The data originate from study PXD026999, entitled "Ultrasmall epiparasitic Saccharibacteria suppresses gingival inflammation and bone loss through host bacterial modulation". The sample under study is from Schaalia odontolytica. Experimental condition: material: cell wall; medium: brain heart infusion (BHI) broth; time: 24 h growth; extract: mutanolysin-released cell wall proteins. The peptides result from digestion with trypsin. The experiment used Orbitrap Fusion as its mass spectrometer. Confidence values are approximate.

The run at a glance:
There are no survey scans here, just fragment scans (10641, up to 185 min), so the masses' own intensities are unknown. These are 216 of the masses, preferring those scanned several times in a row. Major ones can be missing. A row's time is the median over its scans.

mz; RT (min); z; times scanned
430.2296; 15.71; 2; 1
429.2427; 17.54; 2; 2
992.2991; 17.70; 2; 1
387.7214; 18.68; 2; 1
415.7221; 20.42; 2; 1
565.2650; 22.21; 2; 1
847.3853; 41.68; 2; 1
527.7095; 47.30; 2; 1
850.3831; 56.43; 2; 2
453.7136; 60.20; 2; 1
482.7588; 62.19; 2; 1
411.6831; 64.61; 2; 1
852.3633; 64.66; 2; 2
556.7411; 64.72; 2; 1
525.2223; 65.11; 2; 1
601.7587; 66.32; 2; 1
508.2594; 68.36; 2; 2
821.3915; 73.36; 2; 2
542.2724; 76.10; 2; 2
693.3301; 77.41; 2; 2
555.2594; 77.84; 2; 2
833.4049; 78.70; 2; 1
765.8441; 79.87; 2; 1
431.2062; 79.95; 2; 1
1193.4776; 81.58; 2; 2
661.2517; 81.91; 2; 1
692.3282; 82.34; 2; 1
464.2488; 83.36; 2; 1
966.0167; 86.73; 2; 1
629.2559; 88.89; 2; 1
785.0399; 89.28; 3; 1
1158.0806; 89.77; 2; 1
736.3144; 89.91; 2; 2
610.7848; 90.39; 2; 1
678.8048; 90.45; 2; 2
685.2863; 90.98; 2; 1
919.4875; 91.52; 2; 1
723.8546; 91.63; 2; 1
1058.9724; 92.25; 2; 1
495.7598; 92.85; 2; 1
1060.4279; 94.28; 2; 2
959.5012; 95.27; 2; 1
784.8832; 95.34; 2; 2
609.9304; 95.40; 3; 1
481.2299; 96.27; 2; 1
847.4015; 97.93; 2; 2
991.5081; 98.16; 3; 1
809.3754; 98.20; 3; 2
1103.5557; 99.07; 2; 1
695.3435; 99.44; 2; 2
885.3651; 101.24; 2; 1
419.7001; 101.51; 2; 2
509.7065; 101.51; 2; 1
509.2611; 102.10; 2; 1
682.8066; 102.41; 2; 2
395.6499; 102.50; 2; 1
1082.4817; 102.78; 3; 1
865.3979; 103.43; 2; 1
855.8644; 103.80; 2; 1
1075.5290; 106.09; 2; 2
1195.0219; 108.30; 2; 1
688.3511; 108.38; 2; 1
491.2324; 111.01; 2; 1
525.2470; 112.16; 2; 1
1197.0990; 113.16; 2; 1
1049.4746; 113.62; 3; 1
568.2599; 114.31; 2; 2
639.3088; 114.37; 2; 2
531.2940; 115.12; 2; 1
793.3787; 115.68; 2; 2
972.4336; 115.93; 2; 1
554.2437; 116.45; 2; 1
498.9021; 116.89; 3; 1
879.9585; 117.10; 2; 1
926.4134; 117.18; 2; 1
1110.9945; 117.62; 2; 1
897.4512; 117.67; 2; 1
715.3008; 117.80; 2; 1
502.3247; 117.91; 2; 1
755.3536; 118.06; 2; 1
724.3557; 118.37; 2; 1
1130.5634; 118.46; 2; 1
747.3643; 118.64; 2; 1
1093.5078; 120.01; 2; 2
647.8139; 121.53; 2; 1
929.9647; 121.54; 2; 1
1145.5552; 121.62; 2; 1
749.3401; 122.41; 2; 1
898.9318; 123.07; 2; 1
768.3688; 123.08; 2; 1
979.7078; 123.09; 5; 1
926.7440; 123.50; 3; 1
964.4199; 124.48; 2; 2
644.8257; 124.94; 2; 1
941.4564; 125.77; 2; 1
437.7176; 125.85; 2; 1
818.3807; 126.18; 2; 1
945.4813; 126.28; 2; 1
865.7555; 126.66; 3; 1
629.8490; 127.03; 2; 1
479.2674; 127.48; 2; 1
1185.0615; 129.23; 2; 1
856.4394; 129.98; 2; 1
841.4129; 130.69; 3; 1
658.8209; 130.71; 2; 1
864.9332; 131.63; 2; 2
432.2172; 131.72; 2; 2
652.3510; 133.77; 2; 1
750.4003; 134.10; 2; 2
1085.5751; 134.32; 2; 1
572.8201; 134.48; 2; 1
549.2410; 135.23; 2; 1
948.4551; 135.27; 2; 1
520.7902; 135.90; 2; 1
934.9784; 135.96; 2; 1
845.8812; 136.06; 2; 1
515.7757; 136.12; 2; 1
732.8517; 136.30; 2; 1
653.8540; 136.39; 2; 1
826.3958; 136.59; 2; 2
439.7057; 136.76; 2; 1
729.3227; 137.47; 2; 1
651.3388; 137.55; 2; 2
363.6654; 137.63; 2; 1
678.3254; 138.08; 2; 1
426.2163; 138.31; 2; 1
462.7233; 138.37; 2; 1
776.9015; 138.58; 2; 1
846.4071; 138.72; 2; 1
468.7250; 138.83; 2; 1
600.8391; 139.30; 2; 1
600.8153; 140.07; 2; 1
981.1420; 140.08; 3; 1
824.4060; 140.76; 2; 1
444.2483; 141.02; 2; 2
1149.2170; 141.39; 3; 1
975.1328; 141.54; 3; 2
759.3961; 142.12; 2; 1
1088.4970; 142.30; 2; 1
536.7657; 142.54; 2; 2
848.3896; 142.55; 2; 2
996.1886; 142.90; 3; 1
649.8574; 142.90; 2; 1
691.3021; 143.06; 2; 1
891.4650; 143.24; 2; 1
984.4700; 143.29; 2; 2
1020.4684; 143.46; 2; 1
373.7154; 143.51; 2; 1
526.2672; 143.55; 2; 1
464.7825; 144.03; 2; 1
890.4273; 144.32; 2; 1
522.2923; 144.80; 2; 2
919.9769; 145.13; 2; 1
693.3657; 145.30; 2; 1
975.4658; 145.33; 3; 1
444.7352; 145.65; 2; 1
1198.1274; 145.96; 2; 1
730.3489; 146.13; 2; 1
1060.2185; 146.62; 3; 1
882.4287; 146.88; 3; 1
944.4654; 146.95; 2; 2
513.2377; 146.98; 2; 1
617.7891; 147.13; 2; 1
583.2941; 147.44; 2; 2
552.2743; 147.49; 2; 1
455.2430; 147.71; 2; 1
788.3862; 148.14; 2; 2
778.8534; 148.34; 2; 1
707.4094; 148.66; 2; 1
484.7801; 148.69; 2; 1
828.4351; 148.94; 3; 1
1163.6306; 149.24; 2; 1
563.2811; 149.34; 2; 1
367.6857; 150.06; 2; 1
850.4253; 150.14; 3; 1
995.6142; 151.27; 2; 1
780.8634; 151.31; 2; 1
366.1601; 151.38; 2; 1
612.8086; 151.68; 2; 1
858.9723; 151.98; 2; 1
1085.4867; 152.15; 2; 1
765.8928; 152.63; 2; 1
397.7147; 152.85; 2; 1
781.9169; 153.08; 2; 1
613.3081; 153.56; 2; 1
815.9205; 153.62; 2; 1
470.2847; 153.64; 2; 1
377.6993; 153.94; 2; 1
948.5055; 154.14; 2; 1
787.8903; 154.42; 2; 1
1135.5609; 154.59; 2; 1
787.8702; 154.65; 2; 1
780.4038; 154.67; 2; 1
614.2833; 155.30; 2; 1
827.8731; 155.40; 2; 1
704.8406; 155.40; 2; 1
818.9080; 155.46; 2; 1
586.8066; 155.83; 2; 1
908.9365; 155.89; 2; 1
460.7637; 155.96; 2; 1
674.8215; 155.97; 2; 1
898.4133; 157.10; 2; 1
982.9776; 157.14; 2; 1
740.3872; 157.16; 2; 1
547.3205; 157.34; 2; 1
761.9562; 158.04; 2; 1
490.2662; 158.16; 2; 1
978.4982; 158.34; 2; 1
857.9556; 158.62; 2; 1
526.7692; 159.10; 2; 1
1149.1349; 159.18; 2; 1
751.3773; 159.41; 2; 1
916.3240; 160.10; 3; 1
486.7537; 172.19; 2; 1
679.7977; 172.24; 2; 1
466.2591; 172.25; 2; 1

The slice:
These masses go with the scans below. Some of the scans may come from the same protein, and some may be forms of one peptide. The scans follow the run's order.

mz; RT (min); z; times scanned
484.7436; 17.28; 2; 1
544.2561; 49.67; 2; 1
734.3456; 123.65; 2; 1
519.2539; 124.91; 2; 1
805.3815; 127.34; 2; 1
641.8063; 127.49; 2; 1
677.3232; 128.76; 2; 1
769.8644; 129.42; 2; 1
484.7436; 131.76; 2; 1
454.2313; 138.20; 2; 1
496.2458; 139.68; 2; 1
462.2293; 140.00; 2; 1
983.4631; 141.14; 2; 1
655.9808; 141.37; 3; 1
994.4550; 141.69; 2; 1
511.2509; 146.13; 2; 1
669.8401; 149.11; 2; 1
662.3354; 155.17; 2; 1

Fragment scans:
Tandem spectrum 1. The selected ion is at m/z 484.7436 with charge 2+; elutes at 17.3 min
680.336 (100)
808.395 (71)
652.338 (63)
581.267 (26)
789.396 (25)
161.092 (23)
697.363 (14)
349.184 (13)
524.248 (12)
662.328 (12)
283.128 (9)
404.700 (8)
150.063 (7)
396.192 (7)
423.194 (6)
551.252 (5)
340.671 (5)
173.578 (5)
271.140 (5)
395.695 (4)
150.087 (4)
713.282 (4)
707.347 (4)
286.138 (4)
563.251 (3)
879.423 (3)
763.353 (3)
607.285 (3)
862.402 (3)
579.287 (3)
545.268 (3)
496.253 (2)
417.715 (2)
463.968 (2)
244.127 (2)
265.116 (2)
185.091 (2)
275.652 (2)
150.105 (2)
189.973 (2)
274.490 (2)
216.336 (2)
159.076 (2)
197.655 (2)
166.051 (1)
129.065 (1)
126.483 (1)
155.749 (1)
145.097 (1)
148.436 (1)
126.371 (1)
Annotated peaks: y2 at 161.092; b2 at 159.076; b5 at 524.248; b6 at 581.267; b7 at 680.336; b7(2+) at 340.671; b8 at 808.395; b8(2+) at 404.700; b9 at 879.423; y3-H2O at 271.140; b6-H2O at 563.251; b7-H2O at 662.328; b8-H2O(2+) at 395.695; b9-NH3 at 862.402; a5 at 496.253; a7 at 652.338; internal EGV at 286.138
Putative peptide: TGVHEGVQAA
Assignment confidence: high
From: Extracellular solute-binding protein (FOC40_02760, A0A857A5Y4)

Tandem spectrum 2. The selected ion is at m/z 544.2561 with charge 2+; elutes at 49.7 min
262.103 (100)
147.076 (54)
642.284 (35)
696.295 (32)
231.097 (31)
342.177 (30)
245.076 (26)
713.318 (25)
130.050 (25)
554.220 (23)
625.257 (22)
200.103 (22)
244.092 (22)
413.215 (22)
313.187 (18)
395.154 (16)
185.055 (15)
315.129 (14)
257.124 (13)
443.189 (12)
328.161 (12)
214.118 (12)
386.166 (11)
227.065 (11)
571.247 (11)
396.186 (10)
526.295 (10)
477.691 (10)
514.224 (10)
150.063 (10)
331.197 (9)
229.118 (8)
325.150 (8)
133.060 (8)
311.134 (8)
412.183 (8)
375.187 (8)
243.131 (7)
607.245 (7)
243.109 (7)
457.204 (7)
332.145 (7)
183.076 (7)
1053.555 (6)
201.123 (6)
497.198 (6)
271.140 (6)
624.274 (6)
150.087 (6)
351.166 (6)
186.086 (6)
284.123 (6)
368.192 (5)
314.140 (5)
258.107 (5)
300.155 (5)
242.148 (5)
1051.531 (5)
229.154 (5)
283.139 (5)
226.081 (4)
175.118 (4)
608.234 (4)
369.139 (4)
Annotated peaks: y1 at 147.076; y2 at 262.103; y3 at 375.187; b2 at 200.103; b3 at 315.129; b4 at 386.166; b5 at 457.204; b6 at 571.247; b7 at 642.284; b8 at 713.318; y1-NH3 at 130.050; y2-H2O at 244.092; y2-NH3 at 245.076; b2-NH3 at 183.076; b4-NH3 at 369.139; b6-NH3 at 554.220; b7-H2O at 624.274; b7-NH3 at 625.257; b8-NH3 at 696.295; internal AN at 186.086; internal ID-CO at 201.123; internal ID at 229.118; internal AAN at 257.124; internal DAA at 258.107; internal AID at 300.155; internal AANA at 328.161
Putative peptide: AQDAANAAIDQ
Assignment confidence: high
From: Extracellular solute-binding protein (FOC40_02760, A0A857A5Y4)

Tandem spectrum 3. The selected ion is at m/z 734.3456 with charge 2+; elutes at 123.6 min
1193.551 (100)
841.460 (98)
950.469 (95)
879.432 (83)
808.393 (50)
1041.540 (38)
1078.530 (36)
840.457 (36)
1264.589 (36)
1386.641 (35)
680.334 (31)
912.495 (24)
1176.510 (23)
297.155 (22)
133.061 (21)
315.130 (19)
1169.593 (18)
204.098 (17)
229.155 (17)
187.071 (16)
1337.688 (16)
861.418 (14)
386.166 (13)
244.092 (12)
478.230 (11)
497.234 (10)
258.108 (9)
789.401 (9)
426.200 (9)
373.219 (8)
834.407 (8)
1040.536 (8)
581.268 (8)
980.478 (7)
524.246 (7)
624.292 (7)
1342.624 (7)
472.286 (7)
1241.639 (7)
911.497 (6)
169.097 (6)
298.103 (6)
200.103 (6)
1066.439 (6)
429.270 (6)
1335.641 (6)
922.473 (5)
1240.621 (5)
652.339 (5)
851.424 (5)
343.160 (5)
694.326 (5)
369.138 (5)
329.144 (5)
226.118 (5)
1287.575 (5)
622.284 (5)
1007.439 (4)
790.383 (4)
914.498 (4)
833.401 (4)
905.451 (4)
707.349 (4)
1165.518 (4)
Relative to scan 1, this peptide measures about 499.20 Da heavier. Shared peaks include that scan's b5, b6, b7, b8 and b9.
Annotated peaks: y1 at 133.061; y2 at 204.098; b5 at 524.246; b6 at 581.268; b7 at 680.334; b8 at 808.393; b9 at 879.432; b10 at 950.469; b11 at 1078.530; b12 at 1193.551; b13 at 1264.589; y2-NH3 at 187.071; y3-NH3 at 258.108; b8-H2O at 790.383; b9-H2O at 861.418; b13-NH3(2+) at 624.292; a7 at 652.339; a10 at 922.473; internal QA at 200.103; internal QD at 244.092; internal AQD at 315.130; internal AAQD at 386.166
Putative peptide: TGVHEGVQAAQDAAN
Assignment confidence: high
From: Extracellular solute-binding protein (FOC40_02760, A0A857A5Y4)

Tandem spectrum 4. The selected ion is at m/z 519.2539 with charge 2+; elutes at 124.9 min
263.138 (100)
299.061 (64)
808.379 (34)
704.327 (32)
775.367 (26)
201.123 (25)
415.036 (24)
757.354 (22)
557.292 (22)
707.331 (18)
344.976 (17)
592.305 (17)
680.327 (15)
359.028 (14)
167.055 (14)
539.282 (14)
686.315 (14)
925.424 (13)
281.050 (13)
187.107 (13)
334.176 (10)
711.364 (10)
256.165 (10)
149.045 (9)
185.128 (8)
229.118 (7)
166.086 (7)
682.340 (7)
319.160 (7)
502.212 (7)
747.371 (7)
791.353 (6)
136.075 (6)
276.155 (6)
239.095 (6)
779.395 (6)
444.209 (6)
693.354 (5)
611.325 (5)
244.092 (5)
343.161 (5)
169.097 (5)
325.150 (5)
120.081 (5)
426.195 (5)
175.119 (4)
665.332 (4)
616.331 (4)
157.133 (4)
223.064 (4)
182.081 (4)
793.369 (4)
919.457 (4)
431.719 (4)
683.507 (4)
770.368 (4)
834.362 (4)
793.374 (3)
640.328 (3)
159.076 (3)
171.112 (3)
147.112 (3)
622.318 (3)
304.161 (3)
Annotated peaks: y1 at 166.086; y2 at 263.138; y3 at 334.176; b4 at 343.161; b5 at 444.209; b6 at 557.292; b7 at 704.327; b8 at 775.367; b4-H2O at 325.150; b5-H2O at 426.195; b6-H2O at 539.282; b7-CH4SO at 640.328; b7-H2O at 686.315; b8-CH4SO at 711.364; b8-H2O at 757.354; a2 at 171.112; a8 at 747.371; imm. F at 120.081
Putative peptide: TPSGTIM(ox)APF
Assignment confidence: high
From: Extracellular solute-binding protein (FOC40_02760, A0A857A5Y4)

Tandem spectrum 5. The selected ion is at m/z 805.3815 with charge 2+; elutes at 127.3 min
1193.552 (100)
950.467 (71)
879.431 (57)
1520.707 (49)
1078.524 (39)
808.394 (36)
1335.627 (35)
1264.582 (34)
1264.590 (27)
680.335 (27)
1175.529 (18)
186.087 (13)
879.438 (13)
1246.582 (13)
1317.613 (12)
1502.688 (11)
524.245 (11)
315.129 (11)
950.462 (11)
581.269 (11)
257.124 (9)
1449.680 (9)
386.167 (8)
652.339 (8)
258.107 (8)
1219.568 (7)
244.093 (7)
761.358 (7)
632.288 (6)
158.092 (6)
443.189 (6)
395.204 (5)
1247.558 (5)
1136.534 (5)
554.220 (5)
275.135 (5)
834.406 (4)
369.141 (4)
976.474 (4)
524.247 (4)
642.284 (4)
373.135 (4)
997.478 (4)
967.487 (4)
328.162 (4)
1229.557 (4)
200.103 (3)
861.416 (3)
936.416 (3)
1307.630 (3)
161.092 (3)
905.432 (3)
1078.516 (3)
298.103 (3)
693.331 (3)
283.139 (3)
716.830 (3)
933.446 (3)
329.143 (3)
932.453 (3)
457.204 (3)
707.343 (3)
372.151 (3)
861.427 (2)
Compared with scan 3, the neutral mass is about 142.07 Da heavier. Recurring here: that scan's b6, b7, b8, b9, b10, b11, b12 and b13. Moved by the same mass: that scan's y1 to 275.135 (y3 here).
Annotated peaks: y2 at 161.092; y3 at 275.135; b4 at 395.204; b5 at 524.247; b6 at 581.269; b7 at 680.335; b8 at 808.394; b9 at 879.431; b10 at 950.467; b11 at 1078.524; b12 at 1193.552; b13 at 1264.590; b14 at 1335.627; b15 at 1449.680; b16 at 1520.707; y3-H2O at 257.124; y3-NH3 at 258.107; y4-H2O at 328.162; y4-NH3 at 329.143; y7-H2O at 642.284; b9-H2O at 861.416; b10-H2O at 932.453; b10-NH3 at 933.446; b13-H2O at 1246.582; b13-NH3 at 1247.558; b14-H2O at 1317.613; b15-NH3(2+) at 716.830; b16-H2O at 1502.688; a7 at 652.339; a14 at 1307.630; internal AN-CO at 158.092; internal AN at 186.087; internal QA at 200.103; internal QD at 244.093; internal AQD at 315.129; internal DAAN at 372.151; internal AAQD at 386.167
Putative peptide: TGVHEGVQAAQDAANAA
Assignment confidence: high
From: Extracellular solute-binding protein (FOC40_02760, A0A857A5Y4)

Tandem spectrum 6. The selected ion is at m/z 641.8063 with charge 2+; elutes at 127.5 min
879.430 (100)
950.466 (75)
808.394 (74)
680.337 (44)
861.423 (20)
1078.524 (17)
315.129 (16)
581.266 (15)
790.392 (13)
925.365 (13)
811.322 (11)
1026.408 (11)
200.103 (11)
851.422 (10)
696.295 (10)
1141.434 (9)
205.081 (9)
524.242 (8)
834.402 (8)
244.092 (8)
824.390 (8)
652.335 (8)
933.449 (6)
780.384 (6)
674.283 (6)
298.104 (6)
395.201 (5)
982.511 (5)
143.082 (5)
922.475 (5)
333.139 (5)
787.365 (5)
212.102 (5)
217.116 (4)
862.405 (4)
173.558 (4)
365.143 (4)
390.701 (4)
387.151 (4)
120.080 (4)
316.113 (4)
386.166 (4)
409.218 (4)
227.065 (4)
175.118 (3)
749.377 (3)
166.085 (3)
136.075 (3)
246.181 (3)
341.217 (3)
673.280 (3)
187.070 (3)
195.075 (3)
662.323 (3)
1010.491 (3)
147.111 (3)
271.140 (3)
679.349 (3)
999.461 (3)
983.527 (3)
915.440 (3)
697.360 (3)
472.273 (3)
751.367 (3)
Against scan 3, this peptide measures about 185.08 Da lighter. Shared peaks include that scan's b5, b6, b7, b8, b9, b10 and b11.
Annotated peaks: y2 at 205.081; y3 at 333.139; b4 at 395.201; b5 at 524.242; b6 at 581.266; b7 at 680.337; b8 at 808.394; b9 at 879.430; b10 at 950.466; b11 at 1078.524; y2-H2O at 187.070; y3-H2O at 315.129; y3-NH3 at 316.113; y4-H2O at 386.166; y4-NH3 at 387.151; b7-H2O at 662.323; b9-H2O at 861.423; b9-NH3 at 862.405; b10-NH3 at 933.449; a7 at 652.335; a10 at 922.475; internal AA at 143.082; internal QA at 200.103; internal QD at 244.092; internal QAA at 271.140
Putative peptide: TGVHEGVQAAQDA
Assignment confidence: high
From: Extracellular solute-binding protein (FOC40_02760, A0A857A5Y4)

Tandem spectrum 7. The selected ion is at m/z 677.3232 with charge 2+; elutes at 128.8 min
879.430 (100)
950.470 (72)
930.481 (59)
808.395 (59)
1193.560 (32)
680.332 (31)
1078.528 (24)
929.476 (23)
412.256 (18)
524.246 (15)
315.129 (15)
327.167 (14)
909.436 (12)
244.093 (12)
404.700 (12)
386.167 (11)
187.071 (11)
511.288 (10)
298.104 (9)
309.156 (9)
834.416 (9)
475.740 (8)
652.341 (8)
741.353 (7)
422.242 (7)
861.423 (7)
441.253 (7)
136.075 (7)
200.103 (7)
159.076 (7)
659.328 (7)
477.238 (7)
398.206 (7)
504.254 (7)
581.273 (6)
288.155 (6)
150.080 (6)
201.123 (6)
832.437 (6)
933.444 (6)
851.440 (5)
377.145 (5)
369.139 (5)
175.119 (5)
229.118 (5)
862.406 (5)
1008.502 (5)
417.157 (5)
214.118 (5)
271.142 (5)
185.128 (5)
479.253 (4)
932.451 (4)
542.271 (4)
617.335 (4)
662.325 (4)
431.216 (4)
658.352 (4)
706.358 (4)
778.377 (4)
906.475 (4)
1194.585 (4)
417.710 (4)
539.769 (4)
Compared with scan 6, this peptide measures about 71.03 Da heavier. Recurring here: scan 6's b5, b6, b7, b8, b9, b10 and b11.
Annotated peaks: b2 at 159.076; b5 at 524.246; b6 at 581.273; b7 at 680.332; b8 at 808.395; b8(2+) at 404.700; b9 at 879.430; b10 at 950.470; b10(2+) at 475.740; b11 at 1078.528; b11(2+) at 539.769; b12 at 1193.560; y4-H2O at 386.167; b7-H2O at 662.325; b9-H2O at 861.423; b9-NH3 at 862.406; b9-H2O(2+) at 431.216; b10-H2O at 932.451; b10-NH3 at 933.444; a7 at 652.341; a9 at 851.440; internal EG at 187.071; internal QA at 200.103; internal QD at 244.093; internal QAA at 271.142; internal AQD at 315.129
Putative peptide: TGVHEGVQAAQDAA
Assignment confidence: high
From: Extracellular solute-binding protein (FOC40_02760, A0A857A5Y4)

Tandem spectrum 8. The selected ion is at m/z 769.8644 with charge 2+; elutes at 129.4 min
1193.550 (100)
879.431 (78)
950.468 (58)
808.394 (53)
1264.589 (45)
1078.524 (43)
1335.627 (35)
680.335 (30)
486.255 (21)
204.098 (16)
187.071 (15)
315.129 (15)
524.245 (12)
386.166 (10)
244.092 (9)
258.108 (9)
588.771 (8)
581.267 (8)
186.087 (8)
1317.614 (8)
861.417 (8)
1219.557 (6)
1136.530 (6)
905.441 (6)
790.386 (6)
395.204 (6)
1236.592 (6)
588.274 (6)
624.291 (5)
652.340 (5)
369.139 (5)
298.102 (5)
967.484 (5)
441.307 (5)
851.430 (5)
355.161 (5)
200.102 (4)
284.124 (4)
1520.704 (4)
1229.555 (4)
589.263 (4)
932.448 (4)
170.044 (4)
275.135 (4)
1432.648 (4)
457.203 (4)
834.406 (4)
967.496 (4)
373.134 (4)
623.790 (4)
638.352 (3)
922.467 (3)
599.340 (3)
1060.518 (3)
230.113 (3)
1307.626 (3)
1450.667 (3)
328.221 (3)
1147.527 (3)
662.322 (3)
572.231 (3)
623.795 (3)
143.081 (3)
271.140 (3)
Compared with scan 5, the neutral mass is about 71.03 Da lighter. The peaks in common include scan 5's b7, b8, b9, b10, b11, b12, b13 and b14. Shifted by that mass: that scan's y3 to 204.098 (y2 here).
Annotated peaks: y2 at 204.098; y3 at 275.135; y6 at 589.263; b4 at 395.204; b5 at 524.245; b6 at 581.267; b7 at 680.335; b8 at 808.394; b9 at 879.431; b10 at 950.468; b11 at 1078.524; b12 at 1193.550; b13 at 1264.589; b14 at 1335.627; y2-H2O at 186.087; y2-NH3 at 187.071; y3-NH3 at 258.108; y6-NH3 at 572.231; b7-H2O at 662.322; b8-H2O at 790.386; b9-H2O at 861.417; b11-H2O at 1060.518; b12-H2O(2+) at 588.274; b12-NH3(2+) at 588.771; b13-H2O(2+) at 623.795; b13-NH3(2+) at 624.291; b14-H2O at 1317.614; b15-NH3 at 1432.648; a7 at 652.340; a9 at 851.430; a10 at 922.467; a13 at 1236.592; a14 at 1307.626; internal AA at 143.081; internal QA at 200.102; internal QD at 244.092; internal QAA at 271.140; internal AQD at 315.129; internal AAQD at 386.166
Putative peptide: TGVHEGVQAAQDAANA
Assignment confidence: high
From: Extracellular solute-binding protein (FOC40_02760, A0A857A5Y4)

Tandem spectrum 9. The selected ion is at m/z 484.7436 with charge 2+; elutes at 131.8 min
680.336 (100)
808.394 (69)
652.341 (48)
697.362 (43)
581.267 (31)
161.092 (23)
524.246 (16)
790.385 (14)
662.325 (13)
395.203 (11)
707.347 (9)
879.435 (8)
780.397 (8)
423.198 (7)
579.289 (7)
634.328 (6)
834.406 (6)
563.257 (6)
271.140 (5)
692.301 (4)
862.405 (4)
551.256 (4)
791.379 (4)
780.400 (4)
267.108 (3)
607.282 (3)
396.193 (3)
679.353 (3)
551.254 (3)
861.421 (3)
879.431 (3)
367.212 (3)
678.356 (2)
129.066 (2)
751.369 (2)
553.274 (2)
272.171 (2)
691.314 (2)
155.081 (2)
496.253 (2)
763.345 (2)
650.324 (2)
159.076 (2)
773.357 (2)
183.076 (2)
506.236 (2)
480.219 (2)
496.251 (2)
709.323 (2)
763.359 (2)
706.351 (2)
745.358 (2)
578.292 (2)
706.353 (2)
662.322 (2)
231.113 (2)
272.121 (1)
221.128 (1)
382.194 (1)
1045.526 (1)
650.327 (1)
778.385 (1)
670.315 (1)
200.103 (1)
The same precursor as scan 1, but 114 min later. Recurring here: scan 1's b2, b5, b6, b7, b8, b9 and y2.
Annotated peaks: y2 at 161.092; b2 at 159.076; b4 at 395.203; b5 at 524.246; b6 at 581.267; b7 at 680.336; b8 at 808.394; b9 at 879.431; y3-H2O at 271.140; y3-NH3 at 272.121; b5-H2O at 506.236; b6-H2O at 563.257; b7-H2O at 662.325; b8-H2O at 790.385; b9-H2O at 861.421; b9-NH3 at 862.405; a4 at 367.212; a5 at 496.251; a6 at 553.274; a7 at 652.341; a8 at 780.400; internal QA at 200.103; internal HE at 267.108; internal GVHE at 423.198
Putative peptide: TGVHEGVQAA
Assignment confidence: high
From: Extracellular solute-binding protein (FOC40_02760, A0A857A5Y4)

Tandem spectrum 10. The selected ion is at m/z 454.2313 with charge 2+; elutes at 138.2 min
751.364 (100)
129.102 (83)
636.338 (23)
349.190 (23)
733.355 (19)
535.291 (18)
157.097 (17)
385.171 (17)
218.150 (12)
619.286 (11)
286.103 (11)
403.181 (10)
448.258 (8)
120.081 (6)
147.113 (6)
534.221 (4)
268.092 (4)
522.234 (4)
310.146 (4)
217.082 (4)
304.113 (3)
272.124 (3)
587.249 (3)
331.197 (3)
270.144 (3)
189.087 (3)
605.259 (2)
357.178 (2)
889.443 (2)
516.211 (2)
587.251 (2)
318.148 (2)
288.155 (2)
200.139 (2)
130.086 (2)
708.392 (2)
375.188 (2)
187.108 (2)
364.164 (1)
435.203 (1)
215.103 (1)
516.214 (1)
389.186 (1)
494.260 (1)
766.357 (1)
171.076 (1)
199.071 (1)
Annotated peaks: y1 at 147.113; y2 at 218.150; y3 at 349.190; y4 at 448.258; y5 at 535.291; y6 at 636.338; y7 at 751.364; b2 at 157.097; b3 at 272.124; y1-NH3 at 130.086; y2-H2O at 200.139; y7-H2O at 733.355; a2 at 129.102; internal TS-H2O at 171.076; internal SV at 187.108; internal TS at 189.087; internal DT-H2O at 199.071; internal VD at 215.103; internal DT at 217.082; internal TSV-H2O at 270.144; internal DTS-H2O at 286.103; internal TSV at 288.155; internal DTS at 304.113; internal SVM at 318.148; internal SVMA at 389.186; internal VDTS at 403.181
Putative peptide: GVDTSVMAK
Assignment confidence: high
From: Extracellular solute-binding protein (FOC40_02760, A0A857A5Y4)

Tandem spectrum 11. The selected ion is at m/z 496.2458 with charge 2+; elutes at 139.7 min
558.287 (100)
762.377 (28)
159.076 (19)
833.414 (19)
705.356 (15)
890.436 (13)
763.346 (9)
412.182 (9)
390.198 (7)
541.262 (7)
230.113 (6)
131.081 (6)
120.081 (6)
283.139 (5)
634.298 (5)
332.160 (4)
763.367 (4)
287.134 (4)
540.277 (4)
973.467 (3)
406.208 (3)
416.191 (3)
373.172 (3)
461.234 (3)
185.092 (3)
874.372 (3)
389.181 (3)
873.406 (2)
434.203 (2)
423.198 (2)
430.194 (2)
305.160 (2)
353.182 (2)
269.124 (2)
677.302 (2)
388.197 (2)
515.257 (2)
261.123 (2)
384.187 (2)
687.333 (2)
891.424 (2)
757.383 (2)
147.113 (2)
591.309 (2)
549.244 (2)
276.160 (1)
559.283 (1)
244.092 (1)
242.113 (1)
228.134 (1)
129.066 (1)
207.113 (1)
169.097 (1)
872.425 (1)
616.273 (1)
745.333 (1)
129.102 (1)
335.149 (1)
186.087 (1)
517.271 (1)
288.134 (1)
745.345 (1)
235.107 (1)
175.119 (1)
Annotated peaks: y1 at 147.113; y3 at 390.198; y4 at 461.234; y5 at 558.287; y6 at 705.356; y6(2+) at 353.182; y7 at 762.377; y8 at 833.414; y9 at 890.436; b2 at 159.076; b3 at 230.113; b4 at 287.134; b5 at 434.203; y1-H2O at 129.102; y3-NH3 at 373.172; y5-H2O at 540.277; y5-NH3 at 541.262; y7-NH3 at 745.345; y9-H2O at 872.425; y9-NH3 at 873.406; b4-H2O at 269.124; b5-H2O at 416.191; a2 at 131.081; a5 at 406.208; internal GA at 129.066; internal PA at 169.097; internal AN at 186.087; internal NE at 244.092; internal PAN at 283.139; internal PANE at 412.182; imm. F at 120.081
Putative peptide: TGAGFPANEK
Assignment confidence: high
From: Extracellular solute-binding protein (FOC40_02760, A0A857A5Y4)

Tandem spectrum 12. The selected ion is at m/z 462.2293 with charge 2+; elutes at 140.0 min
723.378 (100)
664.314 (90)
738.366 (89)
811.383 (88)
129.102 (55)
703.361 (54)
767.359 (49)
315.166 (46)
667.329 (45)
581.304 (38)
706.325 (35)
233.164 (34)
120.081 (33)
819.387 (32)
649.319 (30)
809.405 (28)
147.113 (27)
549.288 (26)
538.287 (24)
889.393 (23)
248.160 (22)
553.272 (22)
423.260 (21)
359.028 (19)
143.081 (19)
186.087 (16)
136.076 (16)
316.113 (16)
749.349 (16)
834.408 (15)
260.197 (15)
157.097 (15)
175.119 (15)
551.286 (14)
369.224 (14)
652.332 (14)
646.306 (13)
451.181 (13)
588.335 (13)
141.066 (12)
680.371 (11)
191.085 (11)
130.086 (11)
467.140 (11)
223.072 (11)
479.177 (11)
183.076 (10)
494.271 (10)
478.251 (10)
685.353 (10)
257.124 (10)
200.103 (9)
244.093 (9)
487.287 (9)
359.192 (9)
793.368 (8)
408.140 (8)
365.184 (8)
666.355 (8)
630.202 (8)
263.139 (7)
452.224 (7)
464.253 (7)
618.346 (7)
Compared with scan 10, this peptide measures about 16.00 Da heavier. Recurring here: scan 10's b2 and y1. Moved by the same mass: that scan's y3 to 365.184, y4 to 464.253, y5 to 551.286, y6 to 652.332, y7 to 767.359.
Annotated peaks: y1 at 147.113; y3 at 365.184; y4 at 464.253; y5 at 551.286; y6 at 652.332; y7 at 767.359; b2 at 157.097; y1-NH3 at 130.086; y5-CH4SO at 487.287; y6-CH4SO at 588.335; y7-CH4SO at 703.361; y7-H2O at 749.349; a2 at 129.102
Putative peptide: GVDTSVM(ox)AK
Assignment confidence: fairly high
From: Extracellular solute-binding protein (FOC40_02760, A0A857A5Y4)

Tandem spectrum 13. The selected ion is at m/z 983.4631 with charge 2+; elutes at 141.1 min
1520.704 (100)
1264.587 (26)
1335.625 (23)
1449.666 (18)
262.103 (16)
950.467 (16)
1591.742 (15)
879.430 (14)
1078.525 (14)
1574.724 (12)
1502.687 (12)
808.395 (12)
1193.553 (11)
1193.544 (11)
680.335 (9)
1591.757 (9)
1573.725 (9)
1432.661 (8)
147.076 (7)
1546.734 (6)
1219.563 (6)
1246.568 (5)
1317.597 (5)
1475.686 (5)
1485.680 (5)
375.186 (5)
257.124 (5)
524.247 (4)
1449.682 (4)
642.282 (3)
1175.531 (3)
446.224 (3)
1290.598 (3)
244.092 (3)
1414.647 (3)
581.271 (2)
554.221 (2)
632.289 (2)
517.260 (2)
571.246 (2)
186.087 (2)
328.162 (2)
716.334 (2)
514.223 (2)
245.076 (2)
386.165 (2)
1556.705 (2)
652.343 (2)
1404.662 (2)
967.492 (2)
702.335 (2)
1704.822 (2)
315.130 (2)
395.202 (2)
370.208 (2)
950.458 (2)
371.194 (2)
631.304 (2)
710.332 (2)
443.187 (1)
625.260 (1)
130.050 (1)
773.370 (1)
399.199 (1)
Against scan 5, the neutral mass is about 356.16 Da heavier. The peaks in common include scan 5's b9, b10, b11, b12, b13, b14, b15 and b16. Shifted by that mass: scan 5's y2 to 517.260 (y5 here), y3 to 631.304 (y6 here).
Annotated peaks: y1 at 147.076; y2 at 262.103; y3 at 375.186; y4 at 446.224; y5 at 517.260; y6 at 631.304; y7 at 702.335; y8 at 773.370; b4 at 395.202; b5 at 524.247; b6 at 581.271; b7 at 680.335; b8 at 808.395; b9 at 879.430; b10 at 950.467; b11 at 1078.525; b12 at 1193.553; b13 at 1264.587; b14 at 1335.625; b15 at 1449.666; b16 at 1520.704; b17 at 1591.742; b18 at 1704.822; y1-NH3 at 130.050; y2-H2O at 244.092; y2-NH3 at 245.076; b12-H2O at 1175.531; b13-H2O at 1246.568; b15-H2O(2+) at 716.334; b16-H2O at 1502.687; b17-H2O at 1573.725; b17-NH3 at 1574.724; a7 at 652.343; internal AN at 186.087; internal AAN at 257.124; internal AQD at 315.130; internal AANA at 328.162; internal VQAA at 370.208; internal AAID at 371.194; internal AAQD at 386.165; internal QAAQ at 399.199
Putative peptide: TGVHEGVQAAQDAANAAIDQ
Assignment confidence: high
From: Extracellular solute-binding protein (FOC40_02760, A0A857A5Y4)

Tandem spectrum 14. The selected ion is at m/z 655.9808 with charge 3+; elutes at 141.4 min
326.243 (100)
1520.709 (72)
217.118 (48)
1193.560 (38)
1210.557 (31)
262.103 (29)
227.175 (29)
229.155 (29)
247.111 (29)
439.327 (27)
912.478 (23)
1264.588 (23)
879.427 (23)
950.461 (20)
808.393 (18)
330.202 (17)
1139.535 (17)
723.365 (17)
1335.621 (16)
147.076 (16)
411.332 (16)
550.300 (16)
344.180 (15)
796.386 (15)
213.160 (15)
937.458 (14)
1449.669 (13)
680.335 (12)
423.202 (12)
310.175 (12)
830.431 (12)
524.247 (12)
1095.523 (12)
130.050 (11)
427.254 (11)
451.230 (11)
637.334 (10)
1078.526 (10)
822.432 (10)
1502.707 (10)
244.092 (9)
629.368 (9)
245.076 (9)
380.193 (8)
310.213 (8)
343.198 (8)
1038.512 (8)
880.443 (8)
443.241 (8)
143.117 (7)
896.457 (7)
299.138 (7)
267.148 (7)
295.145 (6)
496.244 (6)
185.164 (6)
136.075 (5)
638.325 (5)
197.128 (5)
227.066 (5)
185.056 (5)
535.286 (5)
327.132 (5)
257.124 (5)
The same neutral mass as scan 13, at another charge and at about the same time. The peaks in common include that scan's b11, b12, b13, b14, b15, b16, y1 and y2.
Annotated peaks: y1 at 147.076; y2 at 262.103; b5 at 524.247; b7 at 680.335; b8 at 808.393; b9 at 879.427; b10 at 950.461; b11 at 1078.526; b12 at 1193.560; b13 at 1264.588; b14 at 1335.621; b15 at 1449.669; b16 at 1520.709; y1-NH3 at 130.050; y2-H2O at 244.092; y2-NH3 at 245.076; b16-H2O at 1502.707; internal AAN at 257.124
Putative peptide: TGVHEGVQAAQDAANAAIDQ
Assignment confidence: high
From: Extracellular solute-binding protein (FOC40_02760, A0A857A5Y4)

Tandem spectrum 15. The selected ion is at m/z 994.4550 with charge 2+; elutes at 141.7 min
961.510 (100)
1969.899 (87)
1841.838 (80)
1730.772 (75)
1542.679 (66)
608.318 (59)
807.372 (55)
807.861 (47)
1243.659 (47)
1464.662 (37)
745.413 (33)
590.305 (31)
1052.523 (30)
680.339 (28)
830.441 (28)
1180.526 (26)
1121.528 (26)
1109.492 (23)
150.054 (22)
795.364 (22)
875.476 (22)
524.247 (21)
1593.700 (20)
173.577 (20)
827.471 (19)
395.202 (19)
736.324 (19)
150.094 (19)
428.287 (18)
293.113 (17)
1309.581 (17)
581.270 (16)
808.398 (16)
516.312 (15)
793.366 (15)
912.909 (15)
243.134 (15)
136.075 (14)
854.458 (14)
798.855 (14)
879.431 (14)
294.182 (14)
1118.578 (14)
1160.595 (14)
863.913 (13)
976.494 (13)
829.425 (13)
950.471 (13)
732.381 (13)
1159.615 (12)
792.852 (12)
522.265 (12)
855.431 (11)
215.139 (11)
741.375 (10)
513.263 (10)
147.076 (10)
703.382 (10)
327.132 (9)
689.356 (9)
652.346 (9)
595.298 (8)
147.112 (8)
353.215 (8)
Against scan 14, the neutral mass is about 21.97 Da heavier. The peaks in common include scan 14's b5, b7, b8, b9, b10 and y1. Shifted by that mass: that scan's b16 to 1542.679.
Annotated peaks: y1 at 147.076; y11 at 1109.492; y12 at 1180.526; y15 at 1464.662; y16 at 1593.700; y17 at 1730.772; b4 at 395.202; b5 at 524.247; b6 at 581.270; b7 at 680.339; b8 at 808.398; b9 at 879.431; b10 at 950.471; b15(2+) at 736.324; b16 at 1542.679; b17(2+) at 807.372; b18(2+) at 863.913; b19 at 1841.838; b17-NH3(2+) at 798.855; b19-NH3(2+) at 912.909; a7 at 652.346
Putative peptide: TGVHEGVQAAQDAANAAIDQ, carrying a sodium ion in place of a proton (+21.982 Da) at an undetermined site
Assignment confidence: fairly high
From: Extracellular solute-binding protein (FOC40_02760, A0A857A5Y4)

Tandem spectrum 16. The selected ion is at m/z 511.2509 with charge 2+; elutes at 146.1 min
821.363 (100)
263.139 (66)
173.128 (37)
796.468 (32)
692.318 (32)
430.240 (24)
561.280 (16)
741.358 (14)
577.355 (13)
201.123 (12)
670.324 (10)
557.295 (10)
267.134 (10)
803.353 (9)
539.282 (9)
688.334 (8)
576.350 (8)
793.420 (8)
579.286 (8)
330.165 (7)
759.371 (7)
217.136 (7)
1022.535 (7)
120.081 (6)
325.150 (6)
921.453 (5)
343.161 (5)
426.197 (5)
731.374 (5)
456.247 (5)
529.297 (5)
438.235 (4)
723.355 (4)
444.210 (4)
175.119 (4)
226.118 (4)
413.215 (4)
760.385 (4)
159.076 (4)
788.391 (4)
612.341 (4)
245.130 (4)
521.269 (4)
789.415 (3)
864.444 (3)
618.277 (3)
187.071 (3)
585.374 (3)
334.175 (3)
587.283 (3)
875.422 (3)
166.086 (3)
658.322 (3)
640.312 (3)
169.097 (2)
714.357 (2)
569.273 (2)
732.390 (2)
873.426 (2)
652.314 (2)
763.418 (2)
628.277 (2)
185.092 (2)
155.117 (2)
Compared with scan 4, the neutral mass is about 16.01 Da lighter. The peaks in common include scan 4's b4, b5, b6, y1, y2 and y3. Moved by the same mass: that scan's b7 to 688.334, b8 to 759.371.
Annotated peaks: y1 at 166.086; y2 at 263.139; y3 at 334.175; b4 at 343.161; b5 at 444.210; b6 at 557.295; b7 at 688.334; b8 at 759.371; y2-H2O at 245.130; b4-H2O at 325.150; b5-H2O at 426.197; b6-H2O at 539.282; b7-H2O at 670.324; b8-H2O at 741.358; a6 at 529.297; a8 at 731.374; internal PSGTI at 456.247; internal PSGTIM at 587.283; imm. F at 120.081
Putative peptide: TPSGTIMAPF
Assignment confidence: fairly high
From: Extracellular solute-binding protein (FOC40_02760, A0A857A5Y4)

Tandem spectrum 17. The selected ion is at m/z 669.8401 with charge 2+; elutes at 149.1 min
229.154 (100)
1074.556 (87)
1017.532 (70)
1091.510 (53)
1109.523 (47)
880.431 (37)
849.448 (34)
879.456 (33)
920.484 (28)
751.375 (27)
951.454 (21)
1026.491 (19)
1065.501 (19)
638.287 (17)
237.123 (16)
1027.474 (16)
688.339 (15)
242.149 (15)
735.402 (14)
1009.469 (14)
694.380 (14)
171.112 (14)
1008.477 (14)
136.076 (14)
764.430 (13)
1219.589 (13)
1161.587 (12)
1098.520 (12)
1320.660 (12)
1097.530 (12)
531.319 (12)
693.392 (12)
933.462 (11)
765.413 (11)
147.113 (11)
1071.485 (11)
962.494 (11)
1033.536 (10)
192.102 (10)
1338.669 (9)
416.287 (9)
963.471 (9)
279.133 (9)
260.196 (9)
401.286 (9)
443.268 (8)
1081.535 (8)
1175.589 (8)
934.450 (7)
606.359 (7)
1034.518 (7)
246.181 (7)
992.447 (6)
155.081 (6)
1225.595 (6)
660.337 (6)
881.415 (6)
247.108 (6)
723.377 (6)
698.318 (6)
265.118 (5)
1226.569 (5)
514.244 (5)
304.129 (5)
Annotated peaks: y1 at 147.113; y2 at 260.196; y4 at 416.287; y6 at 693.392; y7 at 764.430; y8 at 879.456; y9 at 1026.491; y10 at 1097.530; y12 at 1225.595; b2 at 171.112; b3 at 242.149; y9-CH4SO at 962.494; y9-H2O at 1008.477; y9-NH3 at 1009.469; y10-CH4SO at 1033.536; y12-CH4SO at 1161.587; prec at 1338.669; imm. Y at 136.076
Putative peptide: LGAAM(ox)DAYNGVLK
Assignment confidence: high
From: Extracellular solute-binding protein (FOC40_02760, A0A857A5Y4)

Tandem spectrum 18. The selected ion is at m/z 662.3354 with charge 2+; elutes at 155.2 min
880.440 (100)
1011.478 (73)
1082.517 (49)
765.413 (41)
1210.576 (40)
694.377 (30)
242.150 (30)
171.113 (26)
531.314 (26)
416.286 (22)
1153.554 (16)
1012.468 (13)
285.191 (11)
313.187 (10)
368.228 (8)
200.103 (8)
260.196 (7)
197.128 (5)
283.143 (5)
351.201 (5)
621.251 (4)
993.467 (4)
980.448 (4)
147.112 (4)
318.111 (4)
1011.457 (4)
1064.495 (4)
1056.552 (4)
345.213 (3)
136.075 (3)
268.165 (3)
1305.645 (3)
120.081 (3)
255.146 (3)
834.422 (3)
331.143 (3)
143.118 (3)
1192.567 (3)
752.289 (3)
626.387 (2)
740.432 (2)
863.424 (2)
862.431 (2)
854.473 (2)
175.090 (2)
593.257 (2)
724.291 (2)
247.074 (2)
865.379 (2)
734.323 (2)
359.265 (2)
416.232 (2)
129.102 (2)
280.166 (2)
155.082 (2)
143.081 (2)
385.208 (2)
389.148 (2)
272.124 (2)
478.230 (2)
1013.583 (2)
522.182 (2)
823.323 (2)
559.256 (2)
Against scan 17, this peptide measures about 15.01 Da lighter. The peaks in common include that scan's b2, b3, y1, y2 and y4. Shifted by that mass: scan 17's y9 to 1011.478, y10 to 1082.517, y12 to 1210.576.
Annotated peaks: y1 at 147.112; y2 at 260.196; y3 at 359.265; y4 at 416.286; y5 at 531.314; y6 at 694.377; y7 at 765.413; y8 at 880.440; y9 at 1011.478; y10 at 1082.517; y11 at 1153.554; y12 at 1210.576; b2 at 171.113; b3 at 242.150; b4 at 313.187; b6 at 559.256; y1-H2O at 129.102; y8-H2O at 862.431; y9-H2O at 993.467; y12-H2O at 1192.567; a2 at 143.118; a4 at 285.191; internal AA at 143.081; internal GAA at 200.103; internal MD at 247.074; internal N(deam)GV at 272.124; internal AMD at 318.111; internal GAAM at 331.143; internal N(deam)GVL at 385.208; internal AAMD at 389.148; imm. Y at 136.075
Putative peptide: LGAAMDAYN(deam)GVLK
Assignment confidence: high
From: Extracellular solute-binding protein (FOC40_02760, A0A857A5Y4)

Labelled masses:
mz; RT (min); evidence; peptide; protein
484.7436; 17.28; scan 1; TGVHEGVQAA; Extracellular solute-binding protein (A0A857A5Y4)
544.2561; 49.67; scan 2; AQDAANAAIDQ; Extracellular solute-binding protein (A0A857A5Y4)
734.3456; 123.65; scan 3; TGVHEGVQAAQDAAN; Extracellular solute-binding protein (A0A857A5Y4)
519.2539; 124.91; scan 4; TPSGTIM(ox)APF; Extracellular solute-binding protein (A0A857A5Y4)
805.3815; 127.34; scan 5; TGVHEGVQAAQDAANAA; Extracellular solute-binding protein (A0A857A5Y4)
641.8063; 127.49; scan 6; TGVHEGVQAAQDA; Extracellular solute-binding protein (A0A857A5Y4)
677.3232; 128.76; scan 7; TGVHEGVQAAQDAA; Extracellular solute-binding protein (A0A857A5Y4)
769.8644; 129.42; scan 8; TGVHEGVQAAQDAANA; Extracellular solute-binding protein (A0A857A5Y4)
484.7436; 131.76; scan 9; TGVHEGVQAA; Extracellular solute-binding protein (A0A857A5Y4)
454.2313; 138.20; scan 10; GVDTSVMAK; Extracellular solute-binding protein (A0A857A5Y4)
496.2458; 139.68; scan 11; TGAGFPANEK; Extracellular solute-binding protein (A0A857A5Y4)
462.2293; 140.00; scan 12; GVDTSVM(ox)AK; Extracellular solute-binding protein (A0A857A5Y4)
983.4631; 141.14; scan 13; TGVHEGVQAAQDAANAAIDQ; Extracellular solute-binding protein (A0A857A5Y4)
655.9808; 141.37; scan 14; TGVHEGVQAAQDAANAAIDQ; Extracellular solute-binding protein (A0A857A5Y4)
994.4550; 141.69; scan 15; TGVHEGVQAAQDAANAAIDQ, carrying a sodium ion in place of a proton (+21.982 Da) at an undetermined site; Extracellular solute-binding protein (A0A857A5Y4)
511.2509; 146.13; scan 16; TPSGTIMAPF; Extracellular solute-binding protein (A0A857A5Y4)
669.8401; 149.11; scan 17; LGAAM(ox)DAYNGVLK; Extracellular solute-binding protein (A0A857A5Y4)
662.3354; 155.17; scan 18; LGAAMDAYN(deam)GVLK; Extracellular solute-binding protein (A0A857A5Y4)

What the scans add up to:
- Scans 1, 2, 3, 4, 5, 6, 7, 8, 9, 10, 11, 12, 13, 14, 15, 16, 17 and 18: 12 peptides of Extracellular solute-binding protein (FOC40_02760, A0A857A5Y4). These scans cover residues 358-367, 380-398, 402-414 and 421-440 of its 440 residues.